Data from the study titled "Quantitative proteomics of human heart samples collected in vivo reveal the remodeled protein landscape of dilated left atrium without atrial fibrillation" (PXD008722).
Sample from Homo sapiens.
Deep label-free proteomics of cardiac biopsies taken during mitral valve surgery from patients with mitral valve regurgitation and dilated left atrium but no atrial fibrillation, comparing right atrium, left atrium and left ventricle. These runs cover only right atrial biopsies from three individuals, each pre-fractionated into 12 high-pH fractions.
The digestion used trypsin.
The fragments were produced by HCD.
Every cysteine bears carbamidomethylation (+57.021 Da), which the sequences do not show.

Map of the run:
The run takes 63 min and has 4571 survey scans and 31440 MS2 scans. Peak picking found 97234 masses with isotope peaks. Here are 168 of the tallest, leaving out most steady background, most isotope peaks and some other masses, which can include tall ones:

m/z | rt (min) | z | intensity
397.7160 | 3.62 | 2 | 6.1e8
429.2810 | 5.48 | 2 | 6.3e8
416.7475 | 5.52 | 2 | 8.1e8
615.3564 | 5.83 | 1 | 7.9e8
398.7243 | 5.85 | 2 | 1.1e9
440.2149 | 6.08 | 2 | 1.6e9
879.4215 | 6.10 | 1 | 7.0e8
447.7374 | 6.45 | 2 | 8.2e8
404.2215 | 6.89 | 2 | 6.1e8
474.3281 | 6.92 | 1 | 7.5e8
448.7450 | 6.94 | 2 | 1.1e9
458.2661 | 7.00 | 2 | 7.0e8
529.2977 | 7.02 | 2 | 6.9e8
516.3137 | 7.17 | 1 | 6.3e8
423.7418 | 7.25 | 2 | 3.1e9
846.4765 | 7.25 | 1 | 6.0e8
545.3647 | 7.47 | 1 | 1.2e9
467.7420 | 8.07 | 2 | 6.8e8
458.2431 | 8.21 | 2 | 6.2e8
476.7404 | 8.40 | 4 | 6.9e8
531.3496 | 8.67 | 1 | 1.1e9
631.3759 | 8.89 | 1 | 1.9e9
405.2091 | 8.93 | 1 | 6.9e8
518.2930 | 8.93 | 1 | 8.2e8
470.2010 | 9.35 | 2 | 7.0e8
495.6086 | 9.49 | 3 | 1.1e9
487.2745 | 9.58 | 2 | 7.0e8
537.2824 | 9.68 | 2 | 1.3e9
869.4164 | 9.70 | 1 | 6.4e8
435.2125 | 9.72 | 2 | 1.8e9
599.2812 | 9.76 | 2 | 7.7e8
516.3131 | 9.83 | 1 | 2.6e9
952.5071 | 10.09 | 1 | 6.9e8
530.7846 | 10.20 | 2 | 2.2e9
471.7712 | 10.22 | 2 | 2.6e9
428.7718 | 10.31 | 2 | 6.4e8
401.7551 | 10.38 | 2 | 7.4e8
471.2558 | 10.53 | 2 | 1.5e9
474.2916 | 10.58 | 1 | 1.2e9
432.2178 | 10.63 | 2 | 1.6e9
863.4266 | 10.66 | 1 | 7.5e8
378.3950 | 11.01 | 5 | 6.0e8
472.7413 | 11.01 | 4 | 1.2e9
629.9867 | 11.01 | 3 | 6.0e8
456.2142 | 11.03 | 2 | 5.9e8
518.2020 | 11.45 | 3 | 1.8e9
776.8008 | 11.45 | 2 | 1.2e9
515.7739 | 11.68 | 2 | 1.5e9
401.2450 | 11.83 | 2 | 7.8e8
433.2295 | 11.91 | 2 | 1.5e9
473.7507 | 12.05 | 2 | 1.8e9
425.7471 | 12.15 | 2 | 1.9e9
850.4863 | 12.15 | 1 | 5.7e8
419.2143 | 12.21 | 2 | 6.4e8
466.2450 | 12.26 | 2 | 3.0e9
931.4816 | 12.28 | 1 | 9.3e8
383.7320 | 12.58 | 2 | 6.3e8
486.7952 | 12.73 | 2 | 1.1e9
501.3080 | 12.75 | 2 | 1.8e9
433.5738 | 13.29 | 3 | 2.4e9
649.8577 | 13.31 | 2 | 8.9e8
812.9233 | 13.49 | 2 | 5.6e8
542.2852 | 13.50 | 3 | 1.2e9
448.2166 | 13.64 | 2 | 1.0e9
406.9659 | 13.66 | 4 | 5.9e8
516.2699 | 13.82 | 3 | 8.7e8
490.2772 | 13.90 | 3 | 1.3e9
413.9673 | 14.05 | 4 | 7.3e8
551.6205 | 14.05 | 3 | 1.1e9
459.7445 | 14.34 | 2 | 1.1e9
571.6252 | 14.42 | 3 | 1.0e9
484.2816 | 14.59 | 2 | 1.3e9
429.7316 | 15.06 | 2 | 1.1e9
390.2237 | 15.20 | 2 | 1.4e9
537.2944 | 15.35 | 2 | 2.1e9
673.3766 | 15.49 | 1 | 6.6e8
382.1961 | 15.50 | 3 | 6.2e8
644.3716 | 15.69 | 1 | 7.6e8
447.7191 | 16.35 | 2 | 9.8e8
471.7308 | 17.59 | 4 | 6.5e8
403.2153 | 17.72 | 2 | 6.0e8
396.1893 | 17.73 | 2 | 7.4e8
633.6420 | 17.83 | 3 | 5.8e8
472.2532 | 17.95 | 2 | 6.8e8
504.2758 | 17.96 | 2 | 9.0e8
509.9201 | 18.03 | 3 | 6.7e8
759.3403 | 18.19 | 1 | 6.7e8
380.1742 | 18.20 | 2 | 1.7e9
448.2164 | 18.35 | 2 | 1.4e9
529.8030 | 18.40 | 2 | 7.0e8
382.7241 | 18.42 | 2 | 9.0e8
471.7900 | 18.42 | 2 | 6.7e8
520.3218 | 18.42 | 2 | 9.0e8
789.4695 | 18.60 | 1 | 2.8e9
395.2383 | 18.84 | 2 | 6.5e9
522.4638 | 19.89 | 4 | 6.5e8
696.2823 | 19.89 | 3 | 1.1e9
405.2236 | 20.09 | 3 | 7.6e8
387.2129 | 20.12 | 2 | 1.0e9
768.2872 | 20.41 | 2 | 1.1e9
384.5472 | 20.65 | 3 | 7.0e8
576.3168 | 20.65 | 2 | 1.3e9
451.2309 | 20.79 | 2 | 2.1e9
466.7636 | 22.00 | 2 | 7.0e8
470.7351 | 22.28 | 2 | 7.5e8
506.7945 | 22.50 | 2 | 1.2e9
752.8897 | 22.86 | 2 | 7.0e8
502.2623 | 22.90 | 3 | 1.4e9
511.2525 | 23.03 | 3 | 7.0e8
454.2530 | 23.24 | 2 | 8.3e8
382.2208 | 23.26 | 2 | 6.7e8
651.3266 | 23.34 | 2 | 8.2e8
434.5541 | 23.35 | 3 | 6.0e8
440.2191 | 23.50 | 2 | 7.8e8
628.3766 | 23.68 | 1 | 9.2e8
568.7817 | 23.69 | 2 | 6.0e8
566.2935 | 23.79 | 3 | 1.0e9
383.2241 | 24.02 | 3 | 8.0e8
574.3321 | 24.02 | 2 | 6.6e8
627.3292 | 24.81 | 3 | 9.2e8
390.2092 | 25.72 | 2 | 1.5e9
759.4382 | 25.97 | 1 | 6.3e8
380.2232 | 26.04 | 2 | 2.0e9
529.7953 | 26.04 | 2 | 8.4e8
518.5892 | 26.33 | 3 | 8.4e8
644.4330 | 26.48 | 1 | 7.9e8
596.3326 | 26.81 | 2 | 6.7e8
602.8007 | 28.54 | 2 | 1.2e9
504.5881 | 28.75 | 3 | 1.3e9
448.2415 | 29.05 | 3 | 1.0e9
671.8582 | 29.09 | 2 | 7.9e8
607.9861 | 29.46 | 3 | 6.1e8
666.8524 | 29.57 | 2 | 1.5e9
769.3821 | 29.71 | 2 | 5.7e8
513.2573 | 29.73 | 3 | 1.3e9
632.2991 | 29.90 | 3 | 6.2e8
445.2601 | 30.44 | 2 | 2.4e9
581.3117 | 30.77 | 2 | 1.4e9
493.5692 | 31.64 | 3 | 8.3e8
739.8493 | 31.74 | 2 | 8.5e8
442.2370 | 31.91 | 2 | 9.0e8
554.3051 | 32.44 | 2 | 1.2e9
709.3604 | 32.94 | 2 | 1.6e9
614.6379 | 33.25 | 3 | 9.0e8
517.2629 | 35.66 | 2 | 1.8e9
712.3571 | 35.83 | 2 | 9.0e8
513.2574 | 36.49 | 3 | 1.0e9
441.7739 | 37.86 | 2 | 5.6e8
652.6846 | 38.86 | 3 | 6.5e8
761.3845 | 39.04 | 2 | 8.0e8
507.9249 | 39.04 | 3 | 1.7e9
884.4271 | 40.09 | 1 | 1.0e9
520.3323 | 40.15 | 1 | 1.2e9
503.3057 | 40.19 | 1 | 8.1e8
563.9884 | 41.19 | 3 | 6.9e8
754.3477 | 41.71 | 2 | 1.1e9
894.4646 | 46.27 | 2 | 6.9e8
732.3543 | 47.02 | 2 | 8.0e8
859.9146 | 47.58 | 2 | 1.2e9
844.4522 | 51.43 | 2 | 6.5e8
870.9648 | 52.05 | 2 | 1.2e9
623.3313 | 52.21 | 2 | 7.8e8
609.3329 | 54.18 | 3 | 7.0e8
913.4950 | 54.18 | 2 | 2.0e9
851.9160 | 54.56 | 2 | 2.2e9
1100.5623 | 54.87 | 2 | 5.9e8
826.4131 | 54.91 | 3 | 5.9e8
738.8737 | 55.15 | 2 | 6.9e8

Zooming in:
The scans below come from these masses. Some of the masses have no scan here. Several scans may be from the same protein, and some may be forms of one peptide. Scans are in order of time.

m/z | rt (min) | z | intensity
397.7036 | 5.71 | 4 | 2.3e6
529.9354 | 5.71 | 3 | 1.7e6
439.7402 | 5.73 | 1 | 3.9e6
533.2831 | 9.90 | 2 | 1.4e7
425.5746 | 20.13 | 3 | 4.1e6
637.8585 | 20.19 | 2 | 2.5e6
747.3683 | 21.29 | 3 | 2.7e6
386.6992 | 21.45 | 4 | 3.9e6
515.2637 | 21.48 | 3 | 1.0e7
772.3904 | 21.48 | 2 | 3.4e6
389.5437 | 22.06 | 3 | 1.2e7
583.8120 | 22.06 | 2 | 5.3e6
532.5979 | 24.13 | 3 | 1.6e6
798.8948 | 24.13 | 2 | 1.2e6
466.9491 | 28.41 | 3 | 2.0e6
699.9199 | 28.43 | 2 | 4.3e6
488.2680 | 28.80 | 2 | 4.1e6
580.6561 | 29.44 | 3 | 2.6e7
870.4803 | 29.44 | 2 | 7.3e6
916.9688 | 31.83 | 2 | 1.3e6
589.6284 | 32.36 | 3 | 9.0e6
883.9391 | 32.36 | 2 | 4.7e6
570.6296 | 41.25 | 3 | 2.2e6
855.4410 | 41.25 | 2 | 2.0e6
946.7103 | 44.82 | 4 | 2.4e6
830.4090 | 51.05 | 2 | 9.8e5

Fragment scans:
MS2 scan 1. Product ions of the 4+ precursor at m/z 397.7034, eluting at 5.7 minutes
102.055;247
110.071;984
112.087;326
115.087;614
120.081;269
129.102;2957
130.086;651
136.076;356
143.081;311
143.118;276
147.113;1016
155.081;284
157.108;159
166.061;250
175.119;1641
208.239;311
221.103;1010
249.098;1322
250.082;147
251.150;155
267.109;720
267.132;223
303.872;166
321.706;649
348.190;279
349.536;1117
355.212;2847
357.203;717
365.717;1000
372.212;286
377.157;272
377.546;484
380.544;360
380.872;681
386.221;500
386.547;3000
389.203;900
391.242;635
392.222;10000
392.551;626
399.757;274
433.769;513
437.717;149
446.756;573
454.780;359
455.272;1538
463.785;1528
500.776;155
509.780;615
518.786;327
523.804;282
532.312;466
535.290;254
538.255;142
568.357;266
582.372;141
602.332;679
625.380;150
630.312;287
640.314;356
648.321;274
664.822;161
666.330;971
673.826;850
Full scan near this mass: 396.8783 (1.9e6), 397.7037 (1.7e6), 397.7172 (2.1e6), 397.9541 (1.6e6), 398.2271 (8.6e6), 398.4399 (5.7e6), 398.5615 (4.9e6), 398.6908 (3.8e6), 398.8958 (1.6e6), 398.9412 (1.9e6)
Peak annotations: y1 +K 147.11, y10++ 630.31, y11++ +S 673.83, b2 +AA 143.08, y1-H2O 129.10, y1-NH3 130.09, y11-H2O++ 664.82, a2 115.09, imm E 102.06, imm H 110.07, imm R-NH3 112.09
Interpretation: AAVSSKDHTCEVRK (very likely)
Protein: Cardiomyopathy-associated protein 5 (CMYA5, Q8N3K9)

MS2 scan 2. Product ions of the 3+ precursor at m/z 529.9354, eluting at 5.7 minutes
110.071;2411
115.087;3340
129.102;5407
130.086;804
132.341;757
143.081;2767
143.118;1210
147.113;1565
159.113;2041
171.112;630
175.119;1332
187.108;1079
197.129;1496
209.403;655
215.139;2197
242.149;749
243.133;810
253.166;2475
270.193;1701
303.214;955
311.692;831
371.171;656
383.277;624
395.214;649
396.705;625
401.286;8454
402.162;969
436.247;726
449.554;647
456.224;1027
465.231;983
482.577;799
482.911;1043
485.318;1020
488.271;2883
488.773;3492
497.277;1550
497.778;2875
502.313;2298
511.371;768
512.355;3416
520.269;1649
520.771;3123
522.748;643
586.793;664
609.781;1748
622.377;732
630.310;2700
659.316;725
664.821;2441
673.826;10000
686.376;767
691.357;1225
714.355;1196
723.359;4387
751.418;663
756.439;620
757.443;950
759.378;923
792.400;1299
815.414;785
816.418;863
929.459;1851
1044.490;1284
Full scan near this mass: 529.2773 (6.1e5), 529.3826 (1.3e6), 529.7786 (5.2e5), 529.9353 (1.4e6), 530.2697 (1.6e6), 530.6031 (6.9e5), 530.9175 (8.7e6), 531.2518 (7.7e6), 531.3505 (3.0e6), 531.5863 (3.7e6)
Same neutral mass as scan 1, in a different charge state and at about the same time. The peaks in common include scan 1's b2, y1, y10++ and y11++.
Peak annotations: y1 +K 147.11, y2 +R 303.21, y5 +CEV 691.36, y6 +T 792.40, y6++ 396.71, y7 +H 929.46, y7++ 465.23, y8 +D 1044.49, y8++ 522.75, y9++ +K 586.79, y10++ +S 630.31, y11++ +S 673.83, y11+++ 449.55, y12++ +V 723.36, y12+++ 482.58, b2 +AA 143.08, b3 +V 242.15, y1-H2O 129.10, y1-NH3 130.09, y7-H2O++ 456.22, y11-H2O++ 664.82, y12-H2O++ 714.36, a2 115.09, imm H 110.07, y12+++ 13C 482.91
Interpretation: AAVSSKDHTCEVRK (near certain)
Protein: Cardiomyopathy-associated protein 5 (CMYA5, Q8N3K9)

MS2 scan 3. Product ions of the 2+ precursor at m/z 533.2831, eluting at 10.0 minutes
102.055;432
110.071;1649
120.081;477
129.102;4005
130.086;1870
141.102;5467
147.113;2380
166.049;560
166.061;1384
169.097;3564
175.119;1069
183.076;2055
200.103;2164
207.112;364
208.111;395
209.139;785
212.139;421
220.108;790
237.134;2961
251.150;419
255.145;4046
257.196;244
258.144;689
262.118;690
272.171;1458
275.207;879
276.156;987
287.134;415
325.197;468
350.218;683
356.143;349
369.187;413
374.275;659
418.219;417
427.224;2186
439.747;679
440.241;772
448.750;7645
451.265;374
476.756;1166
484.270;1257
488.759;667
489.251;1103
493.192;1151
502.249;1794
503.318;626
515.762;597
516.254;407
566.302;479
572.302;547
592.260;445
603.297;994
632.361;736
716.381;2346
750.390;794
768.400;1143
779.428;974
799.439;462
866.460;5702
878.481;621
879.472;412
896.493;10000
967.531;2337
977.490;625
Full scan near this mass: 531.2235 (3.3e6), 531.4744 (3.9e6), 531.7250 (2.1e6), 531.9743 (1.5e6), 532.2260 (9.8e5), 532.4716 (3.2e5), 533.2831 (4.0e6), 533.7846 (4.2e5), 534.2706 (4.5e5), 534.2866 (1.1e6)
Peak annotations: y1 +K 147.11, y2 +K 275.21, y3 +V 374.28, y4 +E 503.32, y5 +E 632.36, y6 +F 779.43, y7 +S 866.46, b2 +AQ 200.10, b3 +S 287.13, y1-H2O 129.10, y1-NH3 130.09, y2-H2O 257.20, y8-NH3 977.49, y8-H2O++ 488.76, y8-NH3++ 489.25, b2-NH3 183.08, SFEE internal 493.19, imm E 102.06, imm F 120.08
Interpretation: AQSFEEVKK (near certain)
Protein: Cardiomyopathy-associated protein 5 (CMYA5, Q8N3K9)

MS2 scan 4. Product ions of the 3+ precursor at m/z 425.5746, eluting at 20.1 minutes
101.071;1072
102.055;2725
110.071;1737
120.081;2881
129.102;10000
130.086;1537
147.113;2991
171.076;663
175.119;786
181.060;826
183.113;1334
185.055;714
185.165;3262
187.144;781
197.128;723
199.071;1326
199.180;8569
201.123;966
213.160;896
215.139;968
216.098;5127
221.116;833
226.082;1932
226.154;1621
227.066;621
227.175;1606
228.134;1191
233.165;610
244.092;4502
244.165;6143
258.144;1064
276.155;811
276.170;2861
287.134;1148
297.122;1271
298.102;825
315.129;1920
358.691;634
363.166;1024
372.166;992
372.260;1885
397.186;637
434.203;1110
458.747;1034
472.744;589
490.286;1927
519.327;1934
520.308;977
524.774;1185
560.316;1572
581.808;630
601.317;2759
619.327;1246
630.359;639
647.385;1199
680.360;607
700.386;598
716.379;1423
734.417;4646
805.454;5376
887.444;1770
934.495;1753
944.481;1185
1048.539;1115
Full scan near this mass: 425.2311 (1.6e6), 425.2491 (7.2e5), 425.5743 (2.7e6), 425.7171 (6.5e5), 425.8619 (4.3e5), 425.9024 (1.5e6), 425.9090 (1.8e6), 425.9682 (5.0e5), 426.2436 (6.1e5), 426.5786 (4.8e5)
Peak annotations: y1 +K 147.11, y2 +P 244.17, y3 +K 372.26, y4 +F 519.33, y5 +Q 647.39, y6 +S 734.42, y7 +A 805.45, y8 +E 934.50, y9 +N 1048.54, y9++ 524.77, b2 +II 227.18, y1-H2O 129.10, y1-NH3 130.09, y2-H2O 226.15, y5-NH3 630.36, y8-H2O++ 458.75, a2 199.18, ASQ internal 287.13, NEA internal 315.13, SQF internal 363.17, ASQF internal 434.20, imm Q 101.07, imm E 102.06, imm F 120.08
Interpretation: IINEASQFKPK (near certain)
Protein: Cardiomyopathy-associated protein 5 (CMYA5, Q8N3K9)

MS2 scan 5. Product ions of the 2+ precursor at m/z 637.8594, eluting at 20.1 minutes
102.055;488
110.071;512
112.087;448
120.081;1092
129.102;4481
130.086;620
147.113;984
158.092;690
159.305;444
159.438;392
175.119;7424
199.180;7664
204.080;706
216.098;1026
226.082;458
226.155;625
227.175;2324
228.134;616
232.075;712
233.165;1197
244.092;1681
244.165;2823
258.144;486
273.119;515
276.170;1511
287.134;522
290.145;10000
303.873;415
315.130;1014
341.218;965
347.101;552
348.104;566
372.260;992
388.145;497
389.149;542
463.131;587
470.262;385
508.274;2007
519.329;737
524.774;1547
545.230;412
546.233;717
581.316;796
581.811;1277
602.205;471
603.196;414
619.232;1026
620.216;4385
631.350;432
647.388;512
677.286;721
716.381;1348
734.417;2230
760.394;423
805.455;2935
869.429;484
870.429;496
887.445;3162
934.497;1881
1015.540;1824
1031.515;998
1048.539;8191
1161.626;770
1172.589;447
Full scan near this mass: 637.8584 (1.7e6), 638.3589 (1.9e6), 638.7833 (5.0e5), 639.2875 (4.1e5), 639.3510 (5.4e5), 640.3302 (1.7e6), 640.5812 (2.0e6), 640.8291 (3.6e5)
Same neutral mass as scan 4, in a different charge state and at about the same time. Recurring here: that scan's y3, y4, y5, y6, y7, y8, y9 and y9++.
Peak annotations: y1 +K 147.11, y2 +P 244.17, y3 +K 372.26, y4 +F 519.33, y5 +Q 647.39, y6 +S 734.42, y7 +A 805.46, y8 +E 934.50, y9 +N 1048.54, y9++ 524.77, y10 +I 1161.63, y10++ 581.32, b2 +II 227.18, b3 +N 341.22, b4 +E 470.26, y1-H2O 129.10, y1-NH3 130.09, y2-H2O 226.16, y9-NH3 1031.52, a2 199.18, ASQ internal 287.13, NEA internal 315.13, imm E 102.06, imm F 120.08
Interpretation: IINEASQFKPK (near certain)
Protein: Cardiomyopathy-associated protein 5 (CMYA5, Q8N3K9)

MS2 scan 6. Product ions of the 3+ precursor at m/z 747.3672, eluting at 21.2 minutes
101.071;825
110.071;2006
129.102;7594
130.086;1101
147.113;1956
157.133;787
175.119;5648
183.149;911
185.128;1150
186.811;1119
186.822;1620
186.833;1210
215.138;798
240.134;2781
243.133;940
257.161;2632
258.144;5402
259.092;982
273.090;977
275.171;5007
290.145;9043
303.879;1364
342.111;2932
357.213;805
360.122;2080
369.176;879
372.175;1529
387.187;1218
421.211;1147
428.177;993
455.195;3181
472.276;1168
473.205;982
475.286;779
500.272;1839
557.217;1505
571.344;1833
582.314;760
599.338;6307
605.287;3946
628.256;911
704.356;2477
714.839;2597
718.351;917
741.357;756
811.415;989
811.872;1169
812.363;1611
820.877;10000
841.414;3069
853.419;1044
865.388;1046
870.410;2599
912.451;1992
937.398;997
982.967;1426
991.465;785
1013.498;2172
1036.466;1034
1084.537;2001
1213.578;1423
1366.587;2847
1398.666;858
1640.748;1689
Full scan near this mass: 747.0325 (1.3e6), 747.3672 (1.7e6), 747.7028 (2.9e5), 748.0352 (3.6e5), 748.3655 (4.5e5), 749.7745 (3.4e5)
Peak annotations: y1 +K 147.11, y2 +Q 275.17, y5 +SQD 605.29, y6 +V 704.36, y7 +H 841.41, y7++ 421.21, y8 +A 912.45, y9 +T 1013.50, y10 +A 1084.54, y11 +E 1213.58, y13++ +SQ 714.84, y15 +PD 1640.75, y15++ 820.88, y16++ +V 870.41, b2 +KE 258.14, b3 +E 387.19, b4 +I 500.27, b5 +V 599.34, b7 +PD 811.42, b13 1398.67, b18++ 982.97, y1-H2O 129.10, y1-NH3 130.09, y2-H2O 257.16, y15-H2O++ 811.87, y15-NH3++ 812.36, b2-H2O 240.13, b3-H2O 369.18, b5-NH3 582.31, a4 472.28, a5 571.34, parent-NH3+++ 741.36, EI-CO internal 215.14, EI internal 243.13, EE internal 259.09, EEI internal 372.18, PDSQ internal 428.18, PDSQE internal 557.22, PDSQEA internal 628.26, imm Q 101.07, imm H 110.07
Interpretation: KEEIVPDSQEATAHVSQDQK picked at isotope +1 (near certain)
Protein: Cardiomyopathy-associated protein 5 (CMYA5, Q8N3K9)

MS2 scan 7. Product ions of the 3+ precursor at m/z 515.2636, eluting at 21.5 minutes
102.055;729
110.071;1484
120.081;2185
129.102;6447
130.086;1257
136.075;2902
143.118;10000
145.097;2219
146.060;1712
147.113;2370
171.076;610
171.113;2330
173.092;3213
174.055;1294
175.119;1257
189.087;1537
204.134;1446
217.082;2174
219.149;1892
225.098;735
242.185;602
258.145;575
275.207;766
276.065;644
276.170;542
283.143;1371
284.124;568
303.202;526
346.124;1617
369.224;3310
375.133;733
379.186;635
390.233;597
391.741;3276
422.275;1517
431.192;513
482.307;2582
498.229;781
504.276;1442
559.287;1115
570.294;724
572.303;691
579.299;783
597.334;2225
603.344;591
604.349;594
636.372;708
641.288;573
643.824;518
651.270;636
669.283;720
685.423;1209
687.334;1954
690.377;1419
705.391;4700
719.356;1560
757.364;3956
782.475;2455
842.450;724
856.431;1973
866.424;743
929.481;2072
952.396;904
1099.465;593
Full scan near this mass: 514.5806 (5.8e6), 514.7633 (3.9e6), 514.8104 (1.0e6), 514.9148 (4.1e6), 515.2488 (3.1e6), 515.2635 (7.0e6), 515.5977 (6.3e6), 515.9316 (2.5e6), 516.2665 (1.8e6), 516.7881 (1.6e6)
Peak annotations: y1 +K 147.11, y2 +K 275.21, y3 +F 422.28, y6 +PAD 705.39, y7 +H 842.45, y8 +S 929.48, y10++ +EV 579.30, y11++ +E 643.82, y12++ +S 687.33, b2 +GL 171.11, b3 +S 258.15, y1-H2O 129.10, y1-NH3 130.09, y10-H2O++ 570.29, a2 143.12, PAD internal 284.12, SEE internal 346.12, PADF internal 431.19, PADFK internal 559.29, imm E 102.06, imm H 110.07, imm F 120.08
Interpretation: GLSEEVSHPADFKK (near certain)
Protein: Cardiomyopathy-associated protein 5 (CMYA5, Q8N3K9)

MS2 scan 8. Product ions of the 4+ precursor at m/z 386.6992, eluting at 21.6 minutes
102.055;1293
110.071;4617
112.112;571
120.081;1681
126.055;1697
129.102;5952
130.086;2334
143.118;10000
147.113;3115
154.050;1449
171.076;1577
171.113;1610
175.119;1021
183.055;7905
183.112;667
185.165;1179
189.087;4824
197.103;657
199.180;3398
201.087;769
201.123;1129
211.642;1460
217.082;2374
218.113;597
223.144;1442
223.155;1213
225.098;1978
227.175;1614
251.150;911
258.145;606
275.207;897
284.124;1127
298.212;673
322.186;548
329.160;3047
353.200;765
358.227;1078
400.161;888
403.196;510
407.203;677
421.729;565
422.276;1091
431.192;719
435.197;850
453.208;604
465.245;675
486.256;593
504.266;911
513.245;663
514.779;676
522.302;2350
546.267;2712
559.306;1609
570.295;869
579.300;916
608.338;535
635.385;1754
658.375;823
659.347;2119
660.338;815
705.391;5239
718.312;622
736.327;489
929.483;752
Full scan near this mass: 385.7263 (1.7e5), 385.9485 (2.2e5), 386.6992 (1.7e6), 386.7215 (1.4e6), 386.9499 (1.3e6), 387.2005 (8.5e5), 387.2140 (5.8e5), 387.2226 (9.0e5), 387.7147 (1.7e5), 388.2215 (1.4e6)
The same neutral mass as scan 7, at another charge and at about the same time. The peaks in common include scan 7's b2, b3, y1, y2, y3, y6, y8 and y10++.
Peak annotations: y1 +K 147.11, y2 +K 275.21, y3 +F 422.28, y3++ 211.64, y5 +AD 608.34, y6 +P 705.39, y6++ 353.20, y7++ +H 421.73, y8 +S 929.48, y8++ 465.25, y9++ +V 514.78, y10++ +E 579.30, b2 +GL 171.11, b3 +S 258.15, y1-H2O 129.10, y1-NH3 130.09, y10-H2O++ 570.30, a2 143.12, PAD internal 284.12, PADF internal 431.19, EVSH internal 453.21, imm E 102.06, imm H 110.07, imm F 120.08
Interpretation: GLSEEVSHPADFKK (near certain)
Protein: Cardiomyopathy-associated protein 5 (CMYA5, Q8N3K9)

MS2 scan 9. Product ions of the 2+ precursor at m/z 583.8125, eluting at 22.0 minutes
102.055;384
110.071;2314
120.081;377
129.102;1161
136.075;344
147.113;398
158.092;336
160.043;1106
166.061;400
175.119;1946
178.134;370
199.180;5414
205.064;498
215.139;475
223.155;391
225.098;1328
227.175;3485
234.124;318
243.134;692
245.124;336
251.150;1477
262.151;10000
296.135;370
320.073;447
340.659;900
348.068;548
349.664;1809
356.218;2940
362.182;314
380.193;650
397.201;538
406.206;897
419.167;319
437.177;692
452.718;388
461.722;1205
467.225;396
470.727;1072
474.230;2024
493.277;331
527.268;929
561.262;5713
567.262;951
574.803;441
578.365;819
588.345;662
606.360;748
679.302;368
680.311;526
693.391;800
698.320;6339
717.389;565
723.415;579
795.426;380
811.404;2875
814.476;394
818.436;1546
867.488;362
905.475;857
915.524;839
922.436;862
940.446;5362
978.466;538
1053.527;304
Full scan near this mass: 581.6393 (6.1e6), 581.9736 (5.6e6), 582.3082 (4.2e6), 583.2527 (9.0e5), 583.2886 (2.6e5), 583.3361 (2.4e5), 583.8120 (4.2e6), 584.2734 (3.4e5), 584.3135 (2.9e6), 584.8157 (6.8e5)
Peak annotations: y1 +R 175.12, y2 +S 262.15, y4 +PD 474.23, y5 +S 561.26, y6 +H 698.32, y6++ 349.66, y7 +L 811.40, y7++ 406.21, y8 +E 940.45, y8++ 470.73, y9 +I 1053.53, y9++ 527.27, b2 +LI 227.18, b3 +E 356.22, b5 +LH 606.36, b6 +S 693.39, b8 +PD 905.48, y1-NH3 158.09, y2-NH3 245.12, y6-H2O 680.31, y6-H2O++ 340.66, y7-H2O++ 397.20, y8-H2O 922.44, y8-H2O++ 461.72, b5-H2O 588.35, a2 199.18, a5 578.37, parent-H2O++ 574.80, IE-CO internal 215.14, LH-CO internal 223.16, HS internal 225.10, IE internal 243.13, LH internal 251.15, ELH-H2O internal 362.18, ELH internal 380.19, HSPD internal 437.18, ELHS internal 467.23, IELH internal 493.28, imm E 102.06, imm H 110.07
Interpretation: LIELHSPDSR (near certain)
Protein: Beta-2-syntrophin (SNTB2, Q13425)

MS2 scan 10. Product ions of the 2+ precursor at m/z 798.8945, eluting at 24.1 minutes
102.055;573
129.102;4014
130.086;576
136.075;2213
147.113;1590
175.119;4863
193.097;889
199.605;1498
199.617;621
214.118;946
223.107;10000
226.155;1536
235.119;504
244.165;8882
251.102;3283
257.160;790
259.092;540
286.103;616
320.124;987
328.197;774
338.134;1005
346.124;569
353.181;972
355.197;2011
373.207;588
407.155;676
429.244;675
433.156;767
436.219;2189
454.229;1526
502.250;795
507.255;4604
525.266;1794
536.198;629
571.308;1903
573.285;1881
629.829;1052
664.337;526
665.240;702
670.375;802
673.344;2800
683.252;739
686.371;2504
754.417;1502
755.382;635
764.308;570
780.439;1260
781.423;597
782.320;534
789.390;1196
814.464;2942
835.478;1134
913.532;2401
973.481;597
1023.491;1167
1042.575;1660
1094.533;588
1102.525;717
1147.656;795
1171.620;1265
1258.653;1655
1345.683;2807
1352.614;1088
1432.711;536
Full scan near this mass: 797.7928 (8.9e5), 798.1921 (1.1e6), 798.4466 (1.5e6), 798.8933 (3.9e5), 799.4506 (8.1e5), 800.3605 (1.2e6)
Peak annotations: y1 +K 147.11, y2 +P 244.17, y3 +E 373.21, y4 +E 502.25, y5 +A 573.29, y6 +L 686.37, y7 +K 814.46, y8 +V 913.53, y9 +E 1042.58, y10 +E 1171.62, y11 +S 1258.65, y11++ 629.83, y12 +S 1345.68, y12++ 673.34, b2 +SY 251.10, b3 +S 338.13, b6 +SEE 683.25, b7 +V 782.32, b9 +KL 1023.49, b10 +A 1094.53, b12 +EE 1352.61, y1-H2O 129.10, y1-NH3 130.09, y2-H2O 226.16, y3-H2O 355.20, y12-H2O++ 664.34, b3-H2O 320.12, b4-H2O 407.16, b5-H2O 536.20, b6-H2O 665.24, b7-H2O 764.31, a2 223.11, parent-H2O++ 789.39, EE internal 259.09, SEE internal 346.12, SSEE internal 433.16, imm E 102.06, imm Y 136.08
Interpretation: SYSSEEVKLAEEPK picked at isotope +1 (near certain)
Protein: Cardiomyopathy-associated protein 5 (CMYA5, Q8N3K9)

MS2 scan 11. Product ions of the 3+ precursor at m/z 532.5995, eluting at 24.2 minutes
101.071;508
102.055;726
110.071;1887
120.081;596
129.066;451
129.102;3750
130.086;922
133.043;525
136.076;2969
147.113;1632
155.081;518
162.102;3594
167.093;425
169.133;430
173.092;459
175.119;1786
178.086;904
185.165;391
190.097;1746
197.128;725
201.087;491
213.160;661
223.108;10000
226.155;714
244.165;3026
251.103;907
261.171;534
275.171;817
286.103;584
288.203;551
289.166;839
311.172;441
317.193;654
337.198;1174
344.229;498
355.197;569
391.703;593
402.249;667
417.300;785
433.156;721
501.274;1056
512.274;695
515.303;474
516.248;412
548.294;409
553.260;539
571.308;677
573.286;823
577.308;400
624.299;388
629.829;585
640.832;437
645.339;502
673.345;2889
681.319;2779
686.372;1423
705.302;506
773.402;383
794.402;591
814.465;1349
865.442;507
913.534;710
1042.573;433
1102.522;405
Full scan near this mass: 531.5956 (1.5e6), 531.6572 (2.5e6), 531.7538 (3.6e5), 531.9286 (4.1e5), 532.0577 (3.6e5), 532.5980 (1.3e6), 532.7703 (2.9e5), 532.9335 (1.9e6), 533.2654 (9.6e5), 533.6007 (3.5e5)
Peak annotations: y1 +K 147.11, y2 +P 244.17, y5 +AEE 573.29, y6 +L 686.37, y7 +K 814.47, y8 +V 913.53, y9 +E 1042.57, y11++ +SE 629.83, y12++ +S 673.35, b2 +SY 251.10, y1-H2O 129.10, y1-NH3 130.09, y2-H2O 226.16, y3-H2O 355.20, y10-H2O++ 577.31, a2 223.11, AE-CO internal 173.09, AE internal 201.09, SSEE internal 433.16, imm E 102.06, imm Y 136.08
Interpretation: SYSSEEVKLAEEPK (near certain)
Protein: Cardiomyopathy-associated protein 5 (CMYA5, Q8N3K9)

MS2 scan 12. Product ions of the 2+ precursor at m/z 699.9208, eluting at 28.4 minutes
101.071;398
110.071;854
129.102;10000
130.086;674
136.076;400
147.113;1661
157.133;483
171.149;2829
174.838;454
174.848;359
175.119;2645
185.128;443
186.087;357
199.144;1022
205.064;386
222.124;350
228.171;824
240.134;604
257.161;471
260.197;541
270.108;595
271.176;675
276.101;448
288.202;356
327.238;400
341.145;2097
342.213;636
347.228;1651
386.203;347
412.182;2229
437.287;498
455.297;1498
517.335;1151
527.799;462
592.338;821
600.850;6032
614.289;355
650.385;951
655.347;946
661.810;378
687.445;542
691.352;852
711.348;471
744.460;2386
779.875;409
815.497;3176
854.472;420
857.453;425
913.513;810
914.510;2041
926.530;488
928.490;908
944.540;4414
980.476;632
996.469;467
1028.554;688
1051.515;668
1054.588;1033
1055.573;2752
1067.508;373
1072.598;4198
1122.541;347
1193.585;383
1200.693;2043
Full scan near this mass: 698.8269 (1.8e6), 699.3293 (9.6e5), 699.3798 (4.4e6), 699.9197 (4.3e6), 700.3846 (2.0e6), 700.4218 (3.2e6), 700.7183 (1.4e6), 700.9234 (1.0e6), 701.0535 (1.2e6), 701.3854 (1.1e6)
Peak annotations: y1 +K 147.11, y2 +I 260.20, y3 +S 347.23, y5 +GI 517.34, y7 +GL 687.45, y8 +G 744.46, y9 +A 815.50, y10 +E 944.54, y11 +Q 1072.60, y12 +K 1200.69, y12++ 600.85, y13++ +V 650.39, b2 +VV 199.14, b3 +K 327.24, b4 +Q 455.30, y1-H2O 129.10, y1-NH3 130.09, y10-H2O 926.53, y11-H2O 1054.59, y11-NH3 1055.57, y11-H2O++ 527.80, y12-NH3++ 592.34, b4-H2O 437.29, a2 171.15, AGG internal 186.09, VK internal 228.17, KQ internal 257.16, KQE internal 386.20, imm Q 101.07
Interpretation: VVKQEAGGLGISIK (near certain)
Protein: Beta-2-syntrophin (SNTB2, Q13425)

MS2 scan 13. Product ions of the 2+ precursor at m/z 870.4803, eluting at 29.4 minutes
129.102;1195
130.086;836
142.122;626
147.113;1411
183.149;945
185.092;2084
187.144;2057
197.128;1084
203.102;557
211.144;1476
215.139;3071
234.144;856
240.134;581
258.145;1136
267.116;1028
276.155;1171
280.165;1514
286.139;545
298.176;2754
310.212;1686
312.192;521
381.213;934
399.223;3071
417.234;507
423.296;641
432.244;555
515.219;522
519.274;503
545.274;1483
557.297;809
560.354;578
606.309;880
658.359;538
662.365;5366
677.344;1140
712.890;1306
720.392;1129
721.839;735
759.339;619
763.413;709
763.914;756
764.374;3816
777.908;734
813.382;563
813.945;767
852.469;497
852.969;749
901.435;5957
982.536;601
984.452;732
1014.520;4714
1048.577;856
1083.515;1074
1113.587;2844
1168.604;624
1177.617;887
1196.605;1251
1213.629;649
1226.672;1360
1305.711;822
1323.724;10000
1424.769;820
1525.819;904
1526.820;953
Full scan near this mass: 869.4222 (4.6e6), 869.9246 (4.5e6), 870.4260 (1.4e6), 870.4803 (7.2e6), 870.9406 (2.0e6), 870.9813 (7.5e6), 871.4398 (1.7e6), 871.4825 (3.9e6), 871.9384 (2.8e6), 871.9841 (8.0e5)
Peak annotations: y1 +K 147.11, y2 +E 276.16, y4 +GV 432.24, y5 +S 519.27, y6 +S 606.31, y7 +A 677.34, y8 +S 764.37, y9 +H 901.44, y10 +L 1014.52, y11 +V 1113.59, y11++ 557.30, y12 +I 1226.67, y13 +P 1323.72, y13++ 662.37, y14 +T 1424.77, y14++ 712.89, y15 +T 1525.82, y15++ 763.41, b2 +IT 215.14, b4 +TT 417.23, y1-H2O 129.10, y1-NH3 130.09, y2-H2O 258.15, y13-H2O 1305.71, b2-H2O 197.13, b3-H2O 298.18, b4-H2O 399.22, a2 187.14, PI-CO internal 183.15, TT-H2O internal 185.09, TT internal 203.10, PI internal 211.14, GVE internal 286.14, PIV internal 310.21, TPI internal 312.19, PIVL internal 423.30, PIVLH internal 560.35, y15++ 13C 763.91, y15 13C 1526.82
Interpretation: ITTTPIVLHSASSGVEK (near certain)
Protein: Cardiomyopathy-associated protein 5 (CMYA5, Q8N3K9)

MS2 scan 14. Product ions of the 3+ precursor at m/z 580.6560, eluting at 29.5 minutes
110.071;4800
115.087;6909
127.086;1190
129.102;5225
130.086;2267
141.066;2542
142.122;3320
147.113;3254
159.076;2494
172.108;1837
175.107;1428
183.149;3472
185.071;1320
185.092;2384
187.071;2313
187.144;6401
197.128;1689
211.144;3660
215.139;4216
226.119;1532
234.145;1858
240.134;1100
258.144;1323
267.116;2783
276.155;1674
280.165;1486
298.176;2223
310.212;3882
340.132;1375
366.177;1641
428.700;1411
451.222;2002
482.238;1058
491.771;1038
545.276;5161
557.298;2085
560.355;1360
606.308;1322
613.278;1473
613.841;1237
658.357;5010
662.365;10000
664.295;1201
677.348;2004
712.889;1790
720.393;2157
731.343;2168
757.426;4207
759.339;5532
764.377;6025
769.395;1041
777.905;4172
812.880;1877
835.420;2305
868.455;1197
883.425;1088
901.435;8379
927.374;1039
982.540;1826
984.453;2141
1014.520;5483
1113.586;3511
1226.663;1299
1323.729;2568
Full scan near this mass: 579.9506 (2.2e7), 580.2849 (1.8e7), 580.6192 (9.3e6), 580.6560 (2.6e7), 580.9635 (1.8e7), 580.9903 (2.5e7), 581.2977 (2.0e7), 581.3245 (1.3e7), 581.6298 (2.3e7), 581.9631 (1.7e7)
Same neutral mass as scan 13, in a different charge state and at about the same time. The peaks in common include scan 13's y9, y10, y11, y11++, y12, y13, y13++ and y14++.
Peak annotations: y1 +K 147.11, y2 +E 276.16, y6 606.31, y7 +A 677.35, y8 +S 764.38, y9 +H 901.44, y9++ 451.22, y10 +L 1014.52, y11 +V 1113.59, y11++ 557.30, y12 +I 1226.66, y12++ 613.84, y13 +P 1323.73, y13++ 662.37, y14++ +T 712.89, b2 +IT 215.14, y1-H2O 129.10, y1-NH3 130.09, y2-H2O 258.14, y9-H2O 883.43, b2-H2O 197.13, b3-H2O 298.18, a2 187.14, SA-H2O internal 141.07, SA internal 159.08, PI-CO internal 183.15, PI internal 211.14, PIV internal 310.21, PIVLH internal 560.36, imm H 110.07
Interpretation: ITTTPIVLHSASSGVEK (near certain)
Protein: Cardiomyopathy-associated protein 5 (CMYA5, Q8N3K9)

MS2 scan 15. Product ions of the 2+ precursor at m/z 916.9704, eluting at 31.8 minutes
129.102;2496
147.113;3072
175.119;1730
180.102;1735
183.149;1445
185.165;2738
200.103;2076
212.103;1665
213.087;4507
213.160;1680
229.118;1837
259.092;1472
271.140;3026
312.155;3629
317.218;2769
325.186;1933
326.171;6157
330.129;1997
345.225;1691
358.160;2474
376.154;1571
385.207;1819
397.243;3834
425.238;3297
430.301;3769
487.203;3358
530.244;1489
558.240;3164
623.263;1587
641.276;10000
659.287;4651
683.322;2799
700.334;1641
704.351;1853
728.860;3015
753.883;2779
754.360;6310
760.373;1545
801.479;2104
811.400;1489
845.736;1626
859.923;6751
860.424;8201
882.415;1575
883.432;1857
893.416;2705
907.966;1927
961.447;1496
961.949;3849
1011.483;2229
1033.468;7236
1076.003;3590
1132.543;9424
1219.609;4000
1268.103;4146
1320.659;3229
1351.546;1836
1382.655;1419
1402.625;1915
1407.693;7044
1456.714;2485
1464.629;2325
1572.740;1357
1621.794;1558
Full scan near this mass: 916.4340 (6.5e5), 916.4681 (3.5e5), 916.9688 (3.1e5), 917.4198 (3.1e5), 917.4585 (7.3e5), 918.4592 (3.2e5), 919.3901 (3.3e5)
Peak annotations: y1 +K 147.11, y3 +GI 317.22, y4 +L 430.30, y7 +KQD 801.48, y11 1219.61, y12 +T 1320.66, y13 +S 1407.69, y13++ 704.35, y14++ +V 753.88, y15 +D 1621.79, y15++ 811.40, y16++ +P 859.92, b3 +LPD 326.17, b4 +V 425.24, b13 1402.63, b15 +LG 1572.74, y1-H2O 129.10, a2 183.15, a4 397.24, PDV internal 312.16, y16++ 13C 860.42
Interpretation: LPDVSTSSEDKQDLGIK picked at isotope +1 (near certain)
Protein: Cardiomyopathy-associated protein 5 (CMYA5, Q8N3K9)

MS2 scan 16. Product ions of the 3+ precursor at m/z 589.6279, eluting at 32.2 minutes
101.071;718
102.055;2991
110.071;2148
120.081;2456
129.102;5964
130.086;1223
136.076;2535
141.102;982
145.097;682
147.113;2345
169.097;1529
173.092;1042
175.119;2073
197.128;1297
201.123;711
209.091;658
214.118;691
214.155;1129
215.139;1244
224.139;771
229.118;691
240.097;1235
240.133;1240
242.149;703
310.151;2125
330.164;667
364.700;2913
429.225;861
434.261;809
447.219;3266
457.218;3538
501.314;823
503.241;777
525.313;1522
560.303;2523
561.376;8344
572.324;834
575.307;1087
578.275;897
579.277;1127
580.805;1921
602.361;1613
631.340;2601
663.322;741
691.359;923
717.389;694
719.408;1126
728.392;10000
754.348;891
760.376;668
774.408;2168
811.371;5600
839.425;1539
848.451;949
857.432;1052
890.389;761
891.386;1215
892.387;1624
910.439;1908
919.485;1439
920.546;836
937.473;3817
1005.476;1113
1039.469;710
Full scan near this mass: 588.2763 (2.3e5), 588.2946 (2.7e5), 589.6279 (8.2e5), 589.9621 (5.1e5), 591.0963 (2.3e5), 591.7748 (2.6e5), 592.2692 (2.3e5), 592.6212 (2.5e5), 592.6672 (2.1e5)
Peak annotations: y1 +K 147.11, y4 +GNE 447.22, y5 +L 560.30, y6 +A 631.34, y7 +P 728.39, y7++ 364.70, y8 +E 857.43, y8++ 429.23, b2 +TA 173.09, b3 +H 310.15, b4 +F 457.22, b7 +PAE 754.35, b8 +G 811.37, b9 +V 910.44, y1-H2O 129.10, y1-NH3 130.09, y8-H2O 839.43, a2 145.10, PA-CO internal 141.10, PA internal 169.10, VE-CO internal 201.12, VE internal 229.12, ALG internal 242.15, imm E 102.06, imm H 110.07, imm F 120.08
Interpretation: TAHFPAEGVEPALGNEK (near certain)
Protein: Cardiomyopathy-associated protein 5 (CMYA5, Q8N3K9)

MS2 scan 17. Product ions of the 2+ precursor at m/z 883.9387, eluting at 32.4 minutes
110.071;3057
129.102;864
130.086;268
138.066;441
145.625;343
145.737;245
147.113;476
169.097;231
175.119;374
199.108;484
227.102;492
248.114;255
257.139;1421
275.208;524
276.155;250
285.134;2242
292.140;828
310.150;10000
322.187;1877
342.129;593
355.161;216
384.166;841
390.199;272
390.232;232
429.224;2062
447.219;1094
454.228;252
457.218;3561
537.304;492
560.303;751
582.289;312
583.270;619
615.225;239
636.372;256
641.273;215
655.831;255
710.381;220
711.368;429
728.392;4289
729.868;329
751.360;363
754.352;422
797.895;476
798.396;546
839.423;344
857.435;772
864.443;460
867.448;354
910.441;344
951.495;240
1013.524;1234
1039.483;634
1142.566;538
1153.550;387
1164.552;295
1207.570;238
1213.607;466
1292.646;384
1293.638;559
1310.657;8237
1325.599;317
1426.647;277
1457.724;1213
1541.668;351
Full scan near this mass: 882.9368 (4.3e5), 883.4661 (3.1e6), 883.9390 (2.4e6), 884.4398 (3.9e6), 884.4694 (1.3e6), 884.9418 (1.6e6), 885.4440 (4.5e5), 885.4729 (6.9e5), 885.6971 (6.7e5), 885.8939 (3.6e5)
The same neutral mass as scan 16, in a different charge state and at about the same time. The peaks in common include scan 16's b7, b9, y1, y4, y5, y7, y8 and y8++.
Peak annotations: y1 +K 147.11, y2 +E 276.16, y3 +N 390.20, y4 +G 447.22, y5 +L 560.30, y7 +PA 728.39, y8 +E 857.44, y8++ 429.22, y10 +GV 1013.52, y11 +E 1142.57, y12 +A 1213.61, y13 +P 1310.66, y13++ 655.83, y14 +F 1457.72, y15++ +H 797.90, b3 +TAH 310.15, b4 +F 457.22, b7 +PAE 754.35, b9 +GV 910.44, b10 +E 1039.48, b12 +PA 1207.57, y1-H2O 129.10, y1-NH3 130.09, y7-H2O 710.38, y7-NH3 711.37, y8-H2O 839.42, y13-H2O 1292.65, y13-NH3 1293.64, b3-H2O 292.14, PA internal 169.10, EP-CO internal 199.11, EP internal 227.10, HF-CO internal 257.14, HF internal 285.13, PAEG internal 355.16, PAEGV internal 454.23, PALGNE internal 582.29, PAEGVE internal 583.27, imm H 110.07, y15++ 13C 798.40
Interpretation: TAHFPAEGVEPALGNEK (near certain)
Protein: Cardiomyopathy-associated protein 5 (CMYA5, Q8N3K9)

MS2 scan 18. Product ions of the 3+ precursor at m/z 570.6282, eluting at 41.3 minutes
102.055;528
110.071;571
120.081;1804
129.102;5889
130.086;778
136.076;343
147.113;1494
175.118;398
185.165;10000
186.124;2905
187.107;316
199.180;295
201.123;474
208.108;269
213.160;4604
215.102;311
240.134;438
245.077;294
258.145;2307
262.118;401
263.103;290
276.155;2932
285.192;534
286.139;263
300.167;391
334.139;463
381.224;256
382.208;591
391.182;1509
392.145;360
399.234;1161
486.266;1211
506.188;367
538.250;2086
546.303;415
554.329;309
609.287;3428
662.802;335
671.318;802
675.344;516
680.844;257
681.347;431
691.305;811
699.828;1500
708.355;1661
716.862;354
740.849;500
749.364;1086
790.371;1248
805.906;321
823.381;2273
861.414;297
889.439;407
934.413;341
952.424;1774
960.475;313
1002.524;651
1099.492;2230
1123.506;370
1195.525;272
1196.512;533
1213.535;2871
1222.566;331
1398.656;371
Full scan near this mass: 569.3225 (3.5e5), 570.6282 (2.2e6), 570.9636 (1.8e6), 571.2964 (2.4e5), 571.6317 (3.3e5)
Peak annotations: y1 +K 147.11, y2 +E 276.16, y3 +D 391.18, y4 +F 538.25, y5 +A 609.29, y6 +V 708.36, y7 +D 823.38, y8 +E 952.42, y9 +F 1099.49, y10 +N 1213.54, y11++ +K 671.32, y12 +G 1398.66, y12++ 699.83, y13++ +V 749.36, y14++ +L 805.91, b2 +VL 213.16, b9 1002.52, y1-H2O 129.10, y1-NH3 130.09, y2-H2O 258.15, y8-H2O 934.41, y10-H2O 1195.53, y10-NH3 1196.51, y11-NH3++ 662.80, y13-NH3++ 740.85, a2 185.17, GK internal 186.12, DV-CO internal 187.11, DV internal 215.10, ED internal 245.08, NF internal 262.12, FD internal 263.10, VGK internal 285.19, DVA internal 286.14, GKN internal 300.17, AFD internal 334.14, FED internal 392.15, VGKN internal 399.23, NFED internal 506.19, imm E 102.06, imm F 120.08
Interpretation: VLVGKNFEDVAFDEK (near certain)
Protein: Protein disulfide-isomerase (P4HB, P07237)

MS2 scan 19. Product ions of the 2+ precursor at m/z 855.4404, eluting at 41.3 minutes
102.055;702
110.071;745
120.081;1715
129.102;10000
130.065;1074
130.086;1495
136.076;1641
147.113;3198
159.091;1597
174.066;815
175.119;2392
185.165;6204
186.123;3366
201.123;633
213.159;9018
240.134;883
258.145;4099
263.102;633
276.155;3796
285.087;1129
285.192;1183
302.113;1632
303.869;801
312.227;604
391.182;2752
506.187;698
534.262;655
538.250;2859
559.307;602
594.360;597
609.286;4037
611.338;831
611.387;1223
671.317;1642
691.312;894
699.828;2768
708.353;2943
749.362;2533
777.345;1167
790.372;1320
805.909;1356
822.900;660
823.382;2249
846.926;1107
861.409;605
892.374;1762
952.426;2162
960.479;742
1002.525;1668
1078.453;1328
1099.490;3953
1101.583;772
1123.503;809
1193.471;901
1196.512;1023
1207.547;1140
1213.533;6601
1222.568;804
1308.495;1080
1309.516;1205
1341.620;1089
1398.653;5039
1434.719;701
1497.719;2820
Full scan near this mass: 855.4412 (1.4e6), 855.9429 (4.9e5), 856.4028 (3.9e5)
Same neutral mass as scan 18, at another charge and at about the same time. Recurring here: scan 18's y8, y9, y10, y11++, y12, y12++, y13++ and y14++.
Peak annotations: y1 +K 147.11, y2 +E 276.16, y3 +D 391.18, y4 +F 538.25, y5 +A 609.29, y6 +V 708.35, y7 +D 823.38, y8 +E 952.43, y9 +F 1099.49, y10 +N 1213.53, y11 +K 1341.62, y11++ 671.32, y12 +G 1398.65, y12++ 699.83, y13 +V 1497.72, y13++ 749.36, y14++ +L 805.91, b2 +VL 213.16, b3 +V 312.23, b6 +GKN 611.39, b9 +FED 1002.53, b10 +V 1101.58, b13 +AFD 1434.72, y1-H2O 129.10, y1-NH3 130.09, y2-H2O 258.15, y10-NH3 1196.51, y12-NH3++ 691.31, b6-NH3 594.36, a2 185.17, parent-NH3++ 846.93, GK internal 186.12, FD internal 263.10, VGK internal 285.19, NFED internal 506.19, imm E 102.06, imm F 120.08
Interpretation: VLVGKNFEDVAFDEK (near certain)
Protein: Protein disulfide-isomerase (P4HB, P07237)

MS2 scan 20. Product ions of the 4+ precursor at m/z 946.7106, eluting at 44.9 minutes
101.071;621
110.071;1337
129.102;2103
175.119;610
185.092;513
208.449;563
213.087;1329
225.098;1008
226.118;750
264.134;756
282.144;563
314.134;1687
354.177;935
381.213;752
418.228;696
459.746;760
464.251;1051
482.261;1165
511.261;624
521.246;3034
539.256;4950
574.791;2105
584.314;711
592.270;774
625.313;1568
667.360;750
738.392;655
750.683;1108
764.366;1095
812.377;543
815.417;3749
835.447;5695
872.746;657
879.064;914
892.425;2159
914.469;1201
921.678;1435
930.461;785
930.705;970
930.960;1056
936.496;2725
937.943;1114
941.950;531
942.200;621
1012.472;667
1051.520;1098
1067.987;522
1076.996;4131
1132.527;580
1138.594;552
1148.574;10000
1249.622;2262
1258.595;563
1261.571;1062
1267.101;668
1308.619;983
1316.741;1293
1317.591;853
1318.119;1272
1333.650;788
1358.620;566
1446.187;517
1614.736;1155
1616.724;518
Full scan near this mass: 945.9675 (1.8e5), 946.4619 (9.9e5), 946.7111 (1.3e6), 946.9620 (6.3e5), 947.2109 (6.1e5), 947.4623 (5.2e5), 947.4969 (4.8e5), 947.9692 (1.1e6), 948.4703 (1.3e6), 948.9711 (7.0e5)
Peak annotations: y1 +R 175.12, y5 667.36, y6 +A 738.39, y7 +P 835.45, y7++ 418.23, y8 +T 936.50, y9 +D 1051.52, y10 +P 1148.57, y10++ 574.79, y11 +T 1249.62, y11++ 625.31, y15++ 815.42, b2 +HS 225.10, b5 +QSV 539.26, b7 +PQ 764.37, b8 +Q 892.43, b14+++ 521.25, b18++ 1012.47, b19++ +E 1077.00, b20+++ +P 750.68, b23++ +PSV 1267.10, y8-H2O++ 459.75, b19-H2O++ 1067.99, b23-NH3++ 1258.60, b24-H2O++ 1308.62, a5 511.26, parent-NH3++++ 941.95, PS internal 185.09, PD internal 213.09, PQ internal 226.12, PPS-H2O internal 264.13, PPS internal 282.14, TPD internal 314.13, PQQ internal 354.18, PPSV internal 381.21, PPSVT internal 482.26, PHEVE internal 592.27, imm Q 101.07, imm H 110.07, parent-NH3++++ 13C 942.20
Interpretation: HSQSVPQQPEDEAKPHEVEPPSVTPDTPATMFLR picked at isotope +2 (very likely)
Protein: Cardiomyopathy-associated protein 5 (CMYA5, Q8N3K9)

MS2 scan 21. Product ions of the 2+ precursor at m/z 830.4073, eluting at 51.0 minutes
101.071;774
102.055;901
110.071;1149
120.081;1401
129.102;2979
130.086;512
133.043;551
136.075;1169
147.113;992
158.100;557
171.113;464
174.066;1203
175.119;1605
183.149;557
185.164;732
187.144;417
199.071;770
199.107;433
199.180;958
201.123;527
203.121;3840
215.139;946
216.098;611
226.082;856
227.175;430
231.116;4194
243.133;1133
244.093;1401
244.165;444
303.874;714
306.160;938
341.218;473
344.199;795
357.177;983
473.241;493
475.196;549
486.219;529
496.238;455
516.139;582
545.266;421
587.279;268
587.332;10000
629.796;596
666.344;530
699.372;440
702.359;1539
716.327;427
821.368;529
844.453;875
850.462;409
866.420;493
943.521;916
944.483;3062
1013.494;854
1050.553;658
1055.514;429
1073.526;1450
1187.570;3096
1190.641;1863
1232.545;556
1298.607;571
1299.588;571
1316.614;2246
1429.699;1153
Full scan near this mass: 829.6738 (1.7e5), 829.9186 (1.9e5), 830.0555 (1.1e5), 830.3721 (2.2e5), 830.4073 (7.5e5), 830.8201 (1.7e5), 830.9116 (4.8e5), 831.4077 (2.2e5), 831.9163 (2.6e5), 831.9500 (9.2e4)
Peak annotations: y1 +R 175.12, y2 +M 306.16, y5 +PAI 587.33, y6 +D 702.36, y8 +LE 944.48, y9 +E 1073.53, y10 +N 1187.57, y11 +E 1316.61, y12 +I 1429.70, b2 +MV 231.12, b3 +I 344.20, b4 +E 473.24, b5 +N 587.28, b6 +E 716.33, y9-H2O 1055.51, y11-H2O 1298.61, y11-NH3 1299.59, a2 203.12, IE-CO internal 215.14, EN-CO internal 216.10, EN-H2O internal 226.08, IE internal 243.13, EN internal 244.09, IEN internal 357.18, IENE internal 486.22, imm E 102.06
Interpretation: MVIENELEDPAIMR (near certain)
Protein: Protein PAT1 homolog 1 (PATL1, Q86TB9)

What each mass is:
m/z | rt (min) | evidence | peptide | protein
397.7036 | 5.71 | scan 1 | AAVSSKDHTCEVRK | CMYA5
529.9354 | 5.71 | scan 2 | AAVSSKDHTCEVRK | CMYA5
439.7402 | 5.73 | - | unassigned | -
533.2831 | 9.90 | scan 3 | AQSFEEVKK | CMYA5
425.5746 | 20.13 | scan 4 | IINEASQFKPK | CMYA5
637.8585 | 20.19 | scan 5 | IINEASQFKPK | CMYA5
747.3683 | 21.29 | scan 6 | KEEIVPDSQEATAHVSQDQK picked at isotope +1 | CMYA5
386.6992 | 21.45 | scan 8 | GLSEEVSHPADFKK | CMYA5
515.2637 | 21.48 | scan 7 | GLSEEVSHPADFKK | CMYA5
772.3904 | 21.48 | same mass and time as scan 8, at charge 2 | GLSEEVSHPADFKK | CMYA5
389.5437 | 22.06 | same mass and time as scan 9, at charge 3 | LIELHSPDSR | SNTB2
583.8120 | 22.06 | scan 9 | LIELHSPDSR | SNTB2
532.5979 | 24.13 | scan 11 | SYSSEEVKLAEEPK | CMYA5
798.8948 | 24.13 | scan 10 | SYSSEEVKLAEEPK picked at isotope +1 | CMYA5
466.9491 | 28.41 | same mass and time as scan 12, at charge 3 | VVKQEAGGLGISIK | SNTB2
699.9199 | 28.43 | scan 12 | VVKQEAGGLGISIK | SNTB2
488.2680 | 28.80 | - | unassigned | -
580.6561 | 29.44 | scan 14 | ITTTPIVLHSASSGVEK | CMYA5
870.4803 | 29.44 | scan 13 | ITTTPIVLHSASSGVEK | CMYA5
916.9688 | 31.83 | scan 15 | LPDVSTSSEDKQDLGIK picked at isotope +1 | CMYA5
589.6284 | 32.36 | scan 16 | TAHFPAEGVEPALGNEK | CMYA5
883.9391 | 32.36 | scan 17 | TAHFPAEGVEPALGNEK | CMYA5
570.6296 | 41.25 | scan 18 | VLVGKNFEDVAFDEK | P4HB
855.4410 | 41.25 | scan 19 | VLVGKNFEDVAFDEK | P4HB
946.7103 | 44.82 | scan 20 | HSQSVPQQPEDEAKPHEVEPPSVTPDTPATMFLR picked at isotope +2 | CMYA5
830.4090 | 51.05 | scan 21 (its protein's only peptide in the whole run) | MVIENELEDPAIMR | PATL1 (rests on one peptide)

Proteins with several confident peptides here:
- Scans 1, 2, 3, 4, 5, 6, 7, 8, 10, 11, 13, 14, 15, 16, 17 and 20: 10 peptides of Cardiomyopathy-associated protein 5 (CMYA5, Q8N3K9). These scans cover residues 359-392, 815-825, 1206-1225, 1309-1325, 1750-1763, 1836-1852, 1931-1944, 1979-1992, 2071-2087 and 3607-3615 of its 4069 residues.
- Scans 9 and 12: 2 peptides of Beta-2-syntrophin (SNTB2, Q13425). These scans cover residues 118-131 and 266-275 of its 540 residues.